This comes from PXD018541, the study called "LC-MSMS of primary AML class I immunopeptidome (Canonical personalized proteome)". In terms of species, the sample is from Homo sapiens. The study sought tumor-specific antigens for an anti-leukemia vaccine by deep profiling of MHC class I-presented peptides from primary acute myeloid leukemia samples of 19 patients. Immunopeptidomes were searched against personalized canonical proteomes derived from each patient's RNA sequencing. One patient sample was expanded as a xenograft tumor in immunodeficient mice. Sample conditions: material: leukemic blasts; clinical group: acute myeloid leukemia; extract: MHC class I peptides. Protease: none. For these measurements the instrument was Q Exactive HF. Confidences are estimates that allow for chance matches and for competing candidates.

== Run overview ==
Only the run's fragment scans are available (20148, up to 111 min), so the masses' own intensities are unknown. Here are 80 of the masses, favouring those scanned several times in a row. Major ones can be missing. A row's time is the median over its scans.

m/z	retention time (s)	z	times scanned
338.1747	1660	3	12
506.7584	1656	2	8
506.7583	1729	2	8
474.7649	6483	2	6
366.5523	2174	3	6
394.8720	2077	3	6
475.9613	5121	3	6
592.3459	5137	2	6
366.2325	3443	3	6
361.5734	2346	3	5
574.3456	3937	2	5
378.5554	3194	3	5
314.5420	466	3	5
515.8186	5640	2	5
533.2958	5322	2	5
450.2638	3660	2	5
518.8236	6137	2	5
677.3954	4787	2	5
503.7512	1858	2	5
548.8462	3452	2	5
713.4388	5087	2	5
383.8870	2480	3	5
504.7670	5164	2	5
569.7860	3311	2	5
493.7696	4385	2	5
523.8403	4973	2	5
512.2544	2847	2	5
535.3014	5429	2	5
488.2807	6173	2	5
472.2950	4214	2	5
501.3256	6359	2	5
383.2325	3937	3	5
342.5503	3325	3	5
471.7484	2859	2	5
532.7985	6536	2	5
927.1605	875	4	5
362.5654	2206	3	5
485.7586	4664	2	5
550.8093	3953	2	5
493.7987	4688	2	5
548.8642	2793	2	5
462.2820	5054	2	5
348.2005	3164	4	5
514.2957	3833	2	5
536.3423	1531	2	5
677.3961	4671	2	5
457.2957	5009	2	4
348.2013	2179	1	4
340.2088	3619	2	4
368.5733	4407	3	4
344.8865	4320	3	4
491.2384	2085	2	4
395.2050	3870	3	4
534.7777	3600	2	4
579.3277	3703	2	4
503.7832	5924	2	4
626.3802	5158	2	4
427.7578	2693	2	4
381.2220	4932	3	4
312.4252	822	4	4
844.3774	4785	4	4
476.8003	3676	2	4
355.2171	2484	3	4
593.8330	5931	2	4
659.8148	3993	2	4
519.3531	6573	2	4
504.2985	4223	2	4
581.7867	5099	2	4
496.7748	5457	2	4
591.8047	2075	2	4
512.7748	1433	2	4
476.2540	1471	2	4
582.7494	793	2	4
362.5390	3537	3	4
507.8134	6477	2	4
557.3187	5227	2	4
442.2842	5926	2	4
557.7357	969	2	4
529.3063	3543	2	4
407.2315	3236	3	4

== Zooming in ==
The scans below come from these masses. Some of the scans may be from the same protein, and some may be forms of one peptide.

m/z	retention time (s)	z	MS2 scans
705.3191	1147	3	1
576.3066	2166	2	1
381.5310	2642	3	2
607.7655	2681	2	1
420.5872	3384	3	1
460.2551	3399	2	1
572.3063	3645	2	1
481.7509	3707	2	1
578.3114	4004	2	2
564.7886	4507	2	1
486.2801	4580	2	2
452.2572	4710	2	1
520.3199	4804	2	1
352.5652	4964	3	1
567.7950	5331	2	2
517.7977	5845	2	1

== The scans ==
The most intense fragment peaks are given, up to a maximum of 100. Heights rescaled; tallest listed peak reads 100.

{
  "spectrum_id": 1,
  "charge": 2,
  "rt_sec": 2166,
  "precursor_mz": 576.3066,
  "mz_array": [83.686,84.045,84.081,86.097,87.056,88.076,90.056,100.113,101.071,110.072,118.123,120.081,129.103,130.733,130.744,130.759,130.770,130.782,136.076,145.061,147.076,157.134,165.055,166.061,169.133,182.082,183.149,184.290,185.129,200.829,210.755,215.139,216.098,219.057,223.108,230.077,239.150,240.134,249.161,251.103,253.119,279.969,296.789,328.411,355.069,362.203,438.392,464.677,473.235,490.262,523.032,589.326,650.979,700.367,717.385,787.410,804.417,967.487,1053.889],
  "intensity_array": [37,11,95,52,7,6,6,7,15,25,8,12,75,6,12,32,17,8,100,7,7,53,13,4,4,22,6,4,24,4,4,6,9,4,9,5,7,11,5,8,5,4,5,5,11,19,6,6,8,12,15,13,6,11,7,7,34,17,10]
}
What each peak is:
* 84.045 = Imm-Q-NH3
* 84.081 = Imm-K-NH3
* 86.097 = Imm-L/I
* 90.056 = y1
* 101.071 = Imm-Q
* 136.076 = Imm-Y
* 147.076 = y2
* 157.134 = a2
* 185.129 = b2
* 216.098 = y3-H2O
* 362.203 = y4
* 473.235 = y5-NH3
* 490.262 = y5
* 589.326 = y6
* 700.367 = y7-NH3
* 717.385 = y7
* 787.410 = y8-NH3
* 804.417 = y8
* 967.487 = y9
Proposed peptides:
- ALYSQVQKSGA - 0.99
From: Docking protein 1 (DOK1, Q99704)

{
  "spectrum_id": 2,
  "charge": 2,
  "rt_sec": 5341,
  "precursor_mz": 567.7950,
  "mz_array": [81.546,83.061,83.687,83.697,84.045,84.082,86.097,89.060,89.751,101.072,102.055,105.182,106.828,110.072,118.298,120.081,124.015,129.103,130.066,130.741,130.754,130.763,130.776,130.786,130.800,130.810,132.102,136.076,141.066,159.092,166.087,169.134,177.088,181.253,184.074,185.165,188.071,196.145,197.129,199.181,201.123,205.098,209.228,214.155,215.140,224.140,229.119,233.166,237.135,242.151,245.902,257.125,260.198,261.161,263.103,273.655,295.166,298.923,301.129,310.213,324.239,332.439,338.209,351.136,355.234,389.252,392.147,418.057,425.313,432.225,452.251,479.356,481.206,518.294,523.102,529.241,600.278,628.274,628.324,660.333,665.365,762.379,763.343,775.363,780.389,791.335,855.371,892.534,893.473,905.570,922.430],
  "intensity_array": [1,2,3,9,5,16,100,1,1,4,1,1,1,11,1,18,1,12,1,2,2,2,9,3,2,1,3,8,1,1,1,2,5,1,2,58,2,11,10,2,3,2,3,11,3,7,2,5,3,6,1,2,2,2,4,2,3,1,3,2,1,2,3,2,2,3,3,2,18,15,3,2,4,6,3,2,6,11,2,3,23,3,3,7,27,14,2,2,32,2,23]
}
What each peak is:
* 84.045 = Imm-E-H2O
* 86.097 = Imm-L/I
* 102.055 = Imm-E
* 110.072 = Imm-H
* 120.081 = Imm-F
* 132.102 = y1
* 136.076 = Imm-Y
* 185.165 = a2
* 201.123 = internal-EV-CO
* 229.119 = internal-EV
* 233.166 = internal-IF-CO
* 237.135 = internal-VH
* 261.161 = internal-IF
* 263.103 = internal-FD
* 295.166 = y2
* 301.129 = internal-HY
* 392.147 = internal-FDE
* 432.225 = y3
* 481.206 = internal-DEVH
* 529.241 = internal-EVHY
* 660.333 = y5
* 775.363 = y6
* 922.430 = y7
Proposed peptides:
- VIFDEVHYL - 0.55
- VIFDEVHYI - 0.30
I/L variants: identical fragment masses.
From: Probable ATP-dependent RNA helicase DDX60-like (DDX60L, Q5H9U9) (or a close relative)

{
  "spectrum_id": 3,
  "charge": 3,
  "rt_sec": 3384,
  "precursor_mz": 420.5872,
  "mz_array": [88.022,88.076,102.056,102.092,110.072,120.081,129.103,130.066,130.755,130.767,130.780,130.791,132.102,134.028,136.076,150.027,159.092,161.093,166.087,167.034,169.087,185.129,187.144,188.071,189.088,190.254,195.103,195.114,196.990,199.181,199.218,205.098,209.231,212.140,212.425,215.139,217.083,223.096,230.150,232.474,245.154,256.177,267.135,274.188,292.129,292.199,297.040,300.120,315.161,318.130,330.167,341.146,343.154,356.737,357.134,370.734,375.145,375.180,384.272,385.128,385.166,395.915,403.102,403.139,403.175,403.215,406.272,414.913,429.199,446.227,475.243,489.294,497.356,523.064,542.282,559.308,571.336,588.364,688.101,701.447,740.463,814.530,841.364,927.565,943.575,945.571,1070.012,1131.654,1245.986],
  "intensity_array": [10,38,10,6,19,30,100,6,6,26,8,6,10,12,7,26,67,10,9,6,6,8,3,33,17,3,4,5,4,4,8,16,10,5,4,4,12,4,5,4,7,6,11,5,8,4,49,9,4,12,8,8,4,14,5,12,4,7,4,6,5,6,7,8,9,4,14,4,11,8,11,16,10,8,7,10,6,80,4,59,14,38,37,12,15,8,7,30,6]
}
What each peak is:
* 102.056 = Imm-E
* 205.098 = y1
* 212.140 = b2-H2O
* 230.150 = b2
* 300.120 = internal-TSE-H2O
* 318.130 = internal-TSE
* 330.167 = internal-SEL
* 384.272 = internal-VRK
* 414.913 = p-NH3+++
* 429.199 = b4-NH3
* 446.227 = b4
* 489.294 = y3
* 497.356 = internal-LVRK
* 542.282 = b5-NH3
* 559.308 = b5
* 571.336 = y4-NH3
* 588.364 = y4
* 701.447 = y5
* 814.530 = y6
* 927.565 = b8
* 943.575 = y7
* 1131.654 = y9
Proposed peptides:
- KTSELLVRKW - 0.99
From: Protein DPCD (DPCD, Q9BVM2)

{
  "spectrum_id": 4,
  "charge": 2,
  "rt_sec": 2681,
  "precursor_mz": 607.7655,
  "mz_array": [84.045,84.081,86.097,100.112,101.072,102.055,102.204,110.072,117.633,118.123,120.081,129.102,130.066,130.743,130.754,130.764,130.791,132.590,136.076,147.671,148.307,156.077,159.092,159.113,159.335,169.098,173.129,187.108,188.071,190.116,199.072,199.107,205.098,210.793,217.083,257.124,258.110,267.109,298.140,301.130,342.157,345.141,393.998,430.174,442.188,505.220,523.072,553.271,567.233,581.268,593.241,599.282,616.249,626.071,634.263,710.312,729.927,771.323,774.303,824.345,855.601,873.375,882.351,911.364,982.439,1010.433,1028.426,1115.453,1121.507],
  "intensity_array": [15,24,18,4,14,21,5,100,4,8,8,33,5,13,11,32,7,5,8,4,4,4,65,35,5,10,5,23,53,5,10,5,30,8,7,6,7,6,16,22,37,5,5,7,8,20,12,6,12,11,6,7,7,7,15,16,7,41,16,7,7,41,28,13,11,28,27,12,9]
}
What each peak is:
* 84.045 = Imm-E-H2O
* 101.072 = Imm-Q
* 102.055 = Imm-E
* 110.072 = Imm-H
* 136.076 = Imm-Y
* 159.092 = Imm-W
* 159.113 = a2
* 169.098 = b2-H2O
* 187.108 = b2
* 199.072 = internal-SE-H2O
* 205.098 = y1
* 217.083 = internal-SE
* 258.110 = internal-EQ
* 267.109 = internal-HE
* 298.140 = b3-H2O
* 301.130 = internal-YH
* 342.157 = y2
* 345.141 = internal-SEQ
* 430.174 = internal-HEY
* 505.220 = y3
* 553.271 = a5
* 567.233 = internal-HEYH
* 581.268 = b5
* 616.249 = y4-H2O
* 634.263 = y4
* 710.312 = b6
* 771.323 = y5
* 873.375 = b7
* 882.351 = y6-NH3
* 982.439 = a8
* 1010.433 = b8
* 1028.426 = y7
* 1115.453 = y8
Proposed peptides:
- VSEQHEYHW - 0.99
From: Protein MCM10 homolog (MCM10, Q7L590)

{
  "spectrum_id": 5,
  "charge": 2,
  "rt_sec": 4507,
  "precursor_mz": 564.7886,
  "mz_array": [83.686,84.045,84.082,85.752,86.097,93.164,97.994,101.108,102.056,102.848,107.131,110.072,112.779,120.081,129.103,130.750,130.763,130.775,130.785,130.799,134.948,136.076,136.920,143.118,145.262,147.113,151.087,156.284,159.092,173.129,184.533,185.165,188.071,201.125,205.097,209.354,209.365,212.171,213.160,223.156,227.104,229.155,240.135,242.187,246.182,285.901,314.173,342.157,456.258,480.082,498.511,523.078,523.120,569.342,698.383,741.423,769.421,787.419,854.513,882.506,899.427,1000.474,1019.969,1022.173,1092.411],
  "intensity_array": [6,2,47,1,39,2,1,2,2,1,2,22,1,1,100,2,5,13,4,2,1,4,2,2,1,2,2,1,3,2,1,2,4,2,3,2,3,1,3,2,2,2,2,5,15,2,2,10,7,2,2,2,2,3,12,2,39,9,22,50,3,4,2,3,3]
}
What each peak is:
* 84.045 = Imm-E-H2O
* 84.082 = Imm-K-NH3
* 86.097 = Imm-L/I
* 101.108 = a1
* 102.056 = Imm-E
* 110.072 = Imm-H
* 159.092 = Imm-W
* 205.097 = y1
* 342.157 = y2
* 787.419 = b7
* 899.427 = y7
* 1000.474 = y8
Proposed peptides:
- KTSDELLHW - 0.90
From: Probable ATP-dependent RNA helicase DDX60-like (DDX60L, Q5H9U9)

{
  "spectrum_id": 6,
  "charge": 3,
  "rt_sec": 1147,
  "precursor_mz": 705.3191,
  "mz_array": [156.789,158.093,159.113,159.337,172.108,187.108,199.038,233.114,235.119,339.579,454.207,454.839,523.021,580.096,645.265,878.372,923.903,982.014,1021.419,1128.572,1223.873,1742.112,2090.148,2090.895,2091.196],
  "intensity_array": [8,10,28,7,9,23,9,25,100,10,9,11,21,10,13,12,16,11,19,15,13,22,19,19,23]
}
What each peak is: no assignments
Proposed peptides: no confident match

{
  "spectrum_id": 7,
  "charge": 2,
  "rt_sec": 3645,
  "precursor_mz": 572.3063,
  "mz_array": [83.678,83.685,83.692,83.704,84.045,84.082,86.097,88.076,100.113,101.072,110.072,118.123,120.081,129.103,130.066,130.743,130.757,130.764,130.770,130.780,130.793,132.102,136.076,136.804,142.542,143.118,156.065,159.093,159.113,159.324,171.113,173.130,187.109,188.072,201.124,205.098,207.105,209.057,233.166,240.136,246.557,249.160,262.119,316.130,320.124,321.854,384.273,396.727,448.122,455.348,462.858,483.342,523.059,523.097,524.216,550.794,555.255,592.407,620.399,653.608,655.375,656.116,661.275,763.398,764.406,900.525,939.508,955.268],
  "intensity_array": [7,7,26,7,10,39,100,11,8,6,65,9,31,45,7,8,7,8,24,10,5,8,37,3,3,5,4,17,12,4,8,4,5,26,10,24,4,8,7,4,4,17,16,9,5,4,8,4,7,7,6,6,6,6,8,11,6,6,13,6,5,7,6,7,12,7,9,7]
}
What each peak is:
* 84.082 = Imm-K-NH3
* 110.072 = Imm-H
* 120.081 = Imm-F
* 159.093 = Imm-W
* 205.098 = y1
* 233.166 = b4-H2O++
* 262.119 = y2
* 320.124 = internal-FDG
* 384.273 = b3
* 455.348 = a4
* 483.342 = b4
* 524.216 = y4
* 592.407 = a5
* 620.399 = b5
* 661.275 = y5
Proposed peptides:
- RVKVHFDGW - 0.99
From: Lethal(3)malignant brain tumor-like protein 3 (L3MBTL3, Q96JM7) (or a close relative)

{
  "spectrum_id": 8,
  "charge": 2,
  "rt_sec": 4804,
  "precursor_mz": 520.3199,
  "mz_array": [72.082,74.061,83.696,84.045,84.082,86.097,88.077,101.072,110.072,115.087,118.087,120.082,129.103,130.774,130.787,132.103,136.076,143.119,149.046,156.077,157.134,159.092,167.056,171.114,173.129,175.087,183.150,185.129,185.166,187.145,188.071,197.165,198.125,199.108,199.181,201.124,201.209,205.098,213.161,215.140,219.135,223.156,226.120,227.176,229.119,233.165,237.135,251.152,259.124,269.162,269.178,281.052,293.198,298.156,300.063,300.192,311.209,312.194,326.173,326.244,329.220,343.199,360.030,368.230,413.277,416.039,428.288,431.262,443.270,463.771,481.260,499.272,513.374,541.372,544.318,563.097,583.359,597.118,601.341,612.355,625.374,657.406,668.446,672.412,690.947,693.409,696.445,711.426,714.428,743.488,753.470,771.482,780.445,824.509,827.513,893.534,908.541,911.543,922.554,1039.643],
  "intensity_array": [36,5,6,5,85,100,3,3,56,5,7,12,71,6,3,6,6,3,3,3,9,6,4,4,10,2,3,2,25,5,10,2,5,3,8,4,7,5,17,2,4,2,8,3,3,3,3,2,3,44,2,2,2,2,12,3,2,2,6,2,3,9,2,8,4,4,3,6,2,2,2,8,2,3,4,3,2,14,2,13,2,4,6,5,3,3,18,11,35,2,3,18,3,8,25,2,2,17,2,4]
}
What each peak is:
* 72.082 = Imm-V
* 84.082 = Imm-K-NH3
* 86.097 = Imm-L/I
* 110.072 = Imm-H
* 132.103 = y1
* 198.125 = b2-H2O
* 199.108 = b2-NH3
* 251.152 = y2-H2O
* 269.162 = y2
* 300.192 = internal-SIV
* 311.209 = b3-H2O
* 312.194 = b3-NH3
* 326.244 = internal-IVI
* 329.220 = b3
* 368.230 = y3
* 413.277 = internal-SIVI
* 428.288 = b4
* 443.270 = internal-VIMV
* 481.260 = y4-H2O
* 499.272 = y4
* 513.374 = a5
* 541.372 = b5
* 612.355 = y5
* 672.412 = b6
* 711.426 = y6
* 743.488 = a7
* 753.470 = b7-H2O
* 771.482 = b7
* 824.509 = y7
* 893.534 = y8-H2O
* 908.541 = b8
* 911.543 = y8
* 1039.643 = p
Proposed peptides:
- KSIVIMVHI - 0.99
From: Phosducin-like protein (PDCL, Q13371)

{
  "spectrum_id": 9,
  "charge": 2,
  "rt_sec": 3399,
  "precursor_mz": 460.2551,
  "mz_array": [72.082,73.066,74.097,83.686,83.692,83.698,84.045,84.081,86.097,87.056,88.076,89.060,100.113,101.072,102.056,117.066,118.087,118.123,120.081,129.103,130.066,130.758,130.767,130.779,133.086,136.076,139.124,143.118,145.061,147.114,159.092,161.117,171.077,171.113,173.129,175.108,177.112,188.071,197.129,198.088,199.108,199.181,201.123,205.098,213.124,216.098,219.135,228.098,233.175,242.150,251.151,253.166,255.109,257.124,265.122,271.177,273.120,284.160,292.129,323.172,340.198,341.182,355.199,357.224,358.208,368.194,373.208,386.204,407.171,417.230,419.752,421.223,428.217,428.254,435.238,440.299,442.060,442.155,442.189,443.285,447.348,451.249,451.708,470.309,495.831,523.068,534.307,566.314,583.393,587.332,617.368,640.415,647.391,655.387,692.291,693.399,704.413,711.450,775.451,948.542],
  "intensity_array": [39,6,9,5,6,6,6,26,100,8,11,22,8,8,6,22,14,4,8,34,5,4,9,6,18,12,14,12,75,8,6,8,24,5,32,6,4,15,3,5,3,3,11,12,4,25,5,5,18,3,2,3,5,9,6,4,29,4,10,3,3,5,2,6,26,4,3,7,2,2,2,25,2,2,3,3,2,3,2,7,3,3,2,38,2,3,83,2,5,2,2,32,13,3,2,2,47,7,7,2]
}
What each peak is:
* 72.082 = Imm-V
* 86.097 = Imm-L/I
* 117.066 = a2
* 118.087 = y1
* 143.118 = internal-GI-CO
* 145.061 = b2
* 171.113 = internal-GI
* 198.088 = b3-H2O
* 201.123 = y2-CH4SO
* 216.098 = b3
* 242.150 = internal-AGI
* 255.109 = b4-H2O
* 265.122 = y2
* 273.120 = b4
* 357.224 = y3-CH4SO
* 358.208 = a5
* 368.194 = b5-H2O
* 386.204 = b5
* 417.230 = internal-LRM[Oxidation]
* 421.223 = y3
* 428.254 = p-CH4SO++
* 440.299 = internal-GILR
* 451.249 = p-H2O++
* 470.309 = y4-CH4SO
* 534.307 = y4
* 583.393 = y5-CH4SO
* 640.415 = y6-CH4SO
* 647.391 = y5
* 655.387 = b7
* 704.413 = y6
* 711.450 = y7-CH4SO
* 775.451 = y7
Proposed peptides:
- SGAGILRM[Oxidation]V - 0.99
From: Sorting nexin-2 (SNX2, O60749)

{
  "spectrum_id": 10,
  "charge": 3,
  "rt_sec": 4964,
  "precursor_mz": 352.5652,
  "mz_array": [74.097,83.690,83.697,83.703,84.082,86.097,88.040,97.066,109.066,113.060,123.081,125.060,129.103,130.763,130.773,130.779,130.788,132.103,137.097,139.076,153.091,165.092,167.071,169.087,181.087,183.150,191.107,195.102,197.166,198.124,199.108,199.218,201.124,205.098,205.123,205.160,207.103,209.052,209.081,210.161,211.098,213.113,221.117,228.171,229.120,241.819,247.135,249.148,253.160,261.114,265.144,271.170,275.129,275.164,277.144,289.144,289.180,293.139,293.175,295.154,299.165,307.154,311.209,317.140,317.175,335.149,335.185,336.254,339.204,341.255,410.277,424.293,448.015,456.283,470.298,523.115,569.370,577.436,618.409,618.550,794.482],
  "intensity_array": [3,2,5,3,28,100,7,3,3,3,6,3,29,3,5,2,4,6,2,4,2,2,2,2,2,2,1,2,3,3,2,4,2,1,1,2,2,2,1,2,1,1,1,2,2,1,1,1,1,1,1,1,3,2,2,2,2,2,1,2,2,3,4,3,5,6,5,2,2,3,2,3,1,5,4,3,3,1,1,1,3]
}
What each peak is:
* 84.082 = Imm-K-NH3
* 86.097 = Imm-L/I
* 88.040 = Imm-D
* 132.103 = y1
* 210.161 = b2-H2O
* 228.171 = b2
* 229.120 = y2-NH3
* 341.255 = b3
* 456.283 = b4
* 470.298 = y4-NH3
* 569.370 = b5
Proposed peptides:
- KVLDLKINL - 0.98
From: Intermembrane lipid transfer protein VPS13A (VPS13A, Q96RL7)

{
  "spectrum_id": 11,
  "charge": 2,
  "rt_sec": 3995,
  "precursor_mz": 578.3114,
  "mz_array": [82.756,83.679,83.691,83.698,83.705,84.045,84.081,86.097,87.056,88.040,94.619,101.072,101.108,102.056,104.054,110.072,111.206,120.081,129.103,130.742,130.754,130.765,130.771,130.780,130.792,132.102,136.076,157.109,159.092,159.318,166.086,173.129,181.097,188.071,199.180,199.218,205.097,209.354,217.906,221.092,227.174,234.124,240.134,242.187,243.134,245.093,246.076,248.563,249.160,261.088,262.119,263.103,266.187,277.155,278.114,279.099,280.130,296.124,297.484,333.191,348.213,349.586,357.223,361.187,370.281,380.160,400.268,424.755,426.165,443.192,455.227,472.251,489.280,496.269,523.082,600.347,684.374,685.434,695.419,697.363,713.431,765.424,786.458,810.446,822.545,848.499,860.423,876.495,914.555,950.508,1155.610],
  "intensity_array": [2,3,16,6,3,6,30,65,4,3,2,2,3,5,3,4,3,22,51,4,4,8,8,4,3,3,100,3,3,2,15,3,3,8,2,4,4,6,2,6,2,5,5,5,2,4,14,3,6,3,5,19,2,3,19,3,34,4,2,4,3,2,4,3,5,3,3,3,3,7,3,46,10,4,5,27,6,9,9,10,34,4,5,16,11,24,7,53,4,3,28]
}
What each peak is:
* 84.081 = Imm-K-NH3
* 86.097 = Imm-L/I
* 87.056 = Imm-N
* 88.040 = Imm-D
* 101.108 = Imm-K
* 120.081 = Imm-F
* 136.076 = Imm-Y
* 166.086 = y1
* 242.187 = internal-KL
* 249.160 = internal-LY-CO
* 262.119 = y2-H2O
* 263.103 = y2-NH3
* 277.155 = internal-LY
* 278.114 = internal-YN
* 280.130 = y2
* 348.213 = b6-H2O++
* 357.223 = b3
* 426.165 = y3-NH3
* 443.192 = y3
* 455.227 = b4-NH3
* 472.251 = b4
* 600.347 = b5
* 684.374 = y5
* 685.434 = a6
* 695.419 = b6-H2O
* 713.431 = b6
* 848.499 = a7
* 876.495 = b7
* 1155.610 = p
Proposed peptides:
- RSLDKLYNF - 0.99
From: Inactive heparanase-2 (HPSE2, Q8WWQ2)

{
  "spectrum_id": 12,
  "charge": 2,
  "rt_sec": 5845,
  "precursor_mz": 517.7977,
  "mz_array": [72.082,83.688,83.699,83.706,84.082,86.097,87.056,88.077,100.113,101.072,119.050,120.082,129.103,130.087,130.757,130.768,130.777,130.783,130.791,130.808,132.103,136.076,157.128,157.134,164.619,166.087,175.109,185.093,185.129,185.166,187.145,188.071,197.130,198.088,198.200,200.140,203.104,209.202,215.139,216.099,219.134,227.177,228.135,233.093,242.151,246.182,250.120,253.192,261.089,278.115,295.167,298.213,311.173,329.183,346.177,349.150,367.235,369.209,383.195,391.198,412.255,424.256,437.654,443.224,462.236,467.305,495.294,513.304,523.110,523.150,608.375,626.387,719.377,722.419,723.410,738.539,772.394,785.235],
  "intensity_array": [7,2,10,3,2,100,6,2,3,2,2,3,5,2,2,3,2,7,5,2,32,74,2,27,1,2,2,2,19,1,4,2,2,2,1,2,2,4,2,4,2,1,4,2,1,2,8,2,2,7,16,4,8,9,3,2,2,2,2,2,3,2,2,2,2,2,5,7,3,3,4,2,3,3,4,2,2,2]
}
What each peak is:
* 86.097 = Imm-L/I
* 87.056 = Imm-N
* 132.103 = y1
* 136.076 = Imm-Y
* 157.134 = a2
* 185.129 = b2
* 187.145 = internal-TI-CO
* 197.130 = internal-TI-H2O
* 198.088 = internal-NT-H2O
* 200.140 = internal-LN-CO
* 215.139 = internal-TI
* 216.099 = internal-NT
* 227.177 = internal-LL
* 228.135 = internal-LN
* 250.120 = internal-NY-CO
* 278.115 = internal-NY
* 295.167 = y2
* 298.213 = b3
* 311.173 = internal-LNT-H2O
* 329.183 = internal-LNT
* 391.198 = y3-H2O
* 412.255 = b4
* 443.224 = internal-NTIN
* 495.294 = b5-H2O
* 513.304 = b5
* 608.375 = b6-H2O
* 626.387 = b6
* 719.377 = y6-H2O
* 722.419 = b7-H2O
* 723.410 = b7-NH3
Proposed peptides:
- ALLNTINYL - 0.99
From: Intermembrane lipid transfer protein VPS13A (VPS13A, Q96RL7)

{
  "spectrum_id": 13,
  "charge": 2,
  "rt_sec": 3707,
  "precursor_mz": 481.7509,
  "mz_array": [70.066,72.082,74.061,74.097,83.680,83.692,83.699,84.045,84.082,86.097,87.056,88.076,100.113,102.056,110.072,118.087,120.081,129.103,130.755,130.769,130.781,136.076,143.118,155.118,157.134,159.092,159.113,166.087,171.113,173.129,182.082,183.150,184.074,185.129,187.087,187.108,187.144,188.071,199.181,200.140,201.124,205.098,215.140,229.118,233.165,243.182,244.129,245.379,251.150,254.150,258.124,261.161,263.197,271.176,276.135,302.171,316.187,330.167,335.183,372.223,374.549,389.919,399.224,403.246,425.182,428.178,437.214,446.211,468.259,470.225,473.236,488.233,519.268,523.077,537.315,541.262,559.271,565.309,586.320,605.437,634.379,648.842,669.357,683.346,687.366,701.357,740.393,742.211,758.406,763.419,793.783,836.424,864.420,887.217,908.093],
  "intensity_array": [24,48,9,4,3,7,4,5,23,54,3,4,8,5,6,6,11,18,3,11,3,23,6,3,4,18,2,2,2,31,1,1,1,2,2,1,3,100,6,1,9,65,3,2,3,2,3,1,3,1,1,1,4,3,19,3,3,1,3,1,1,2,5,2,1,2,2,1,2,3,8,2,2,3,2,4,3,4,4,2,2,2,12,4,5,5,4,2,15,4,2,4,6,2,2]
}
What each peak is:
* 74.061 = Imm-T
* 84.082 = Imm-K-NH3
* 86.097 = Imm-L/I
* 159.092 = Imm-W
* 187.087 = y1-H2O
* 200.140 = b2
* 205.098 = y1
* 243.182 = a3
* 254.150 = b3-NH3
* 258.124 = y2-H2O
* 271.176 = b3
* 276.135 = y2
* 330.167 = internal-DLT
* 335.183 = b7-H2O++
* 473.236 = b5
* 586.320 = b6
* 669.357 = b7-H2O
* 687.366 = b7
* 740.393 = b8-H2O
* 758.406 = b8
Proposed peptides:
- KAASDLTAW - 0.99
From: Islet cell autoantigen 1 (ICA1, Q05084)

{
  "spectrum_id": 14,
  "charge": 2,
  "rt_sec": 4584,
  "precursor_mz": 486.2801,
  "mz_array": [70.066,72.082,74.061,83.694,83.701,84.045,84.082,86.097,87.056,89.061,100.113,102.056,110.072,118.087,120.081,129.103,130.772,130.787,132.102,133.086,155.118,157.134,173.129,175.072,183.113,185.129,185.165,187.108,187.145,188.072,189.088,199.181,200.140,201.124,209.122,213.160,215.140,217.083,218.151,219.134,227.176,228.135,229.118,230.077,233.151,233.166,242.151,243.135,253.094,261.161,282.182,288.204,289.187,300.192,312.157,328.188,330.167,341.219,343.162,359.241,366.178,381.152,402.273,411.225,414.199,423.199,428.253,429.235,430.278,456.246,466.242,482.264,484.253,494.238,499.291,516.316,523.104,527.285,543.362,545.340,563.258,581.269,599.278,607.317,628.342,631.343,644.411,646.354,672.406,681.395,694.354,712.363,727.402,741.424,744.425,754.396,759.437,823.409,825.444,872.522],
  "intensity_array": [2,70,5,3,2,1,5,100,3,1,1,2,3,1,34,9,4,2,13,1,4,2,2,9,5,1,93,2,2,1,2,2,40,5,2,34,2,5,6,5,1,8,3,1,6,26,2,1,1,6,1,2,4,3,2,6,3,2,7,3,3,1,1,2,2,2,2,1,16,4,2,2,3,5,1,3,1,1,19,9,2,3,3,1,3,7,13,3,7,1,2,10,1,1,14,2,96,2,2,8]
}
What each peak is:
* 84.082 = Imm-K-NH3
* 86.097 = Imm-L/I
* 87.056 = a1
* 200.140 = a2
* 201.124 = y2-NH3
* 218.151 = y2
* 228.135 = b2
* 289.187 = y3
* 341.219 = b3
* 343.162 = internal-LDN
* 402.273 = y4
* 414.199 = internal-DNIA
* 428.253 = a4
* 456.246 = b4
* 499.291 = y5-NH3
* 516.316 = y5
* 631.343 = y6
* 727.402 = y7-NH3
* 744.425 = y7
Proposed peptides:
- NLLDNIAKA - 0.99
From: Mediator of RNA polymerase II transcription subunit 12-like protein (MED12L, Q86YW9)
Likely interfering peptide: VLSELAARL, 2+, precursor 486.30. Ions: y1 132.102, b2 213.160, y2 288.204, b3 300.192, y3 359.241, b4 429.235, y4 430.278, y5 543.362, y6 672.406, y7 759.437, y8 872.522

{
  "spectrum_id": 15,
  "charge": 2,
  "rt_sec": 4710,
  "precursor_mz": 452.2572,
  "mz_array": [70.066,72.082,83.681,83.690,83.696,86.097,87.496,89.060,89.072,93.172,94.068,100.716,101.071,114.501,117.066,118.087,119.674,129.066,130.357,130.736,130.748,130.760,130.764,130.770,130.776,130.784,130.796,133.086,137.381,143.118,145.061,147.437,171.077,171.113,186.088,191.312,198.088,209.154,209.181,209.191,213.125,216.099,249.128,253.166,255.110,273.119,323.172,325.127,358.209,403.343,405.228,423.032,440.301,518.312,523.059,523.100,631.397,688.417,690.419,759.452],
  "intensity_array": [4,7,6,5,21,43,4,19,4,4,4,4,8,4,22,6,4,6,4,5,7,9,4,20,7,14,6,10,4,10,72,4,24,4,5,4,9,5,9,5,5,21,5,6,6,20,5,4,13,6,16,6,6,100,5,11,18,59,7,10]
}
Relative to scan 9, this peptide measures about 16.00 Da lighter. The peaks in common include that scan's b2, b3, b4 and y1. Shifted by that mass: scan 9's y2 to 249.128, y3 to 405.228, y4 to 518.312, y5 to 631.397, y6 to 688.417.
What each peak is:
* 72.082 = Imm-V
* 86.097 = Imm-L/I
* 101.071 = internal-GA-CO
* 117.066 = a2
* 118.087 = y1
* 129.066 = internal-GA
* 143.118 = internal-GI-CO
* 145.061 = b2
* 171.113 = internal-GI
* 186.088 = internal-GAG
* 198.088 = b3-H2O
* 216.099 = b3
* 249.128 = y2
* 255.110 = b4-H2O
* 273.119 = b4
* 405.228 = y3
* 440.301 = internal-GILR
* 518.312 = y4
* 631.397 = y5
* 688.417 = y6
* 759.452 = y7
Proposed peptides:
- SGAGILRMV - 0.99
From: Sorting nexin-2 (SNX2, O60749)

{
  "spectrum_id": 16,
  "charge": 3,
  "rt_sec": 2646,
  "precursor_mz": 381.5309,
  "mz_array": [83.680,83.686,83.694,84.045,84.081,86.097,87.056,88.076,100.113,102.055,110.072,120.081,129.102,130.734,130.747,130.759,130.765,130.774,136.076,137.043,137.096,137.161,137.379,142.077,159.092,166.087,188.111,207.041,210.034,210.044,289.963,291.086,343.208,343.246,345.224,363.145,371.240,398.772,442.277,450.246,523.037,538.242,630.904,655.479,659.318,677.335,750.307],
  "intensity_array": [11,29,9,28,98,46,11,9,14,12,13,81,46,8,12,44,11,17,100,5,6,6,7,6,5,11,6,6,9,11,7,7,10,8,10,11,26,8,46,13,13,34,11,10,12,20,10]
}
What each peak is: no assignments
Proposed peptides: no confident match

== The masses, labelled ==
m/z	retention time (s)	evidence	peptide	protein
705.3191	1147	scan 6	unassigned	-
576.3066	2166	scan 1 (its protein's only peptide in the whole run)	ALYSQVQKSGA	DOK1 (rests on one peptide)
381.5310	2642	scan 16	unassigned	-
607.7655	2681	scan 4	VSEQHEYHW	MCM10
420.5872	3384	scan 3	KTSELLVRKW	DPCD
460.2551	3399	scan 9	SGAGILRM[Oxidation]V	SNX2
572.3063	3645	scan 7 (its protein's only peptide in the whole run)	RVKVHFDGW	L3MBTL3 (or a close relative) (rests on one peptide)
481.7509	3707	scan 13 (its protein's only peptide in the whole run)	KAASDLTAW	ICA1 (rests on one peptide)
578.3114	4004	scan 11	RSLDKLYNF	HPSE2
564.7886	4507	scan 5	KTSDELLHW	DDX60L
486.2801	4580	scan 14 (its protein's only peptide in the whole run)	NLLDNIAKA	MED12L (rests on one peptide)
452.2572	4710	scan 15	SGAGILRMV	SNX2
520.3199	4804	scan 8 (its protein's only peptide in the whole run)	KSIVIMVHI	PDCL (rests on one peptide)
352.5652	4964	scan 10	KVLDLKINL	VPS13A
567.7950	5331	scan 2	VIFDEVHYL (I or L uncertain)	DDX60L (or a close relative)
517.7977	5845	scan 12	ALLNTINYL	VPS13A

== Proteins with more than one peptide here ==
- Scans 2 and 5: 2 peptides of Probable ATP-dependent RNA helicase DDX60-like (DDX60L, Q5H9U9). These scans cover residues 479-487 and 866-874 of its 1706 residues. 1 of the peptides could also come from a close relative.
- Scans 10 and 12: 2 peptides of Intermembrane lipid transfer protein VPS13A (VPS13A, Q96RL7). These scans cover residues 643-651 and 1002-1010 of its 3174 residues.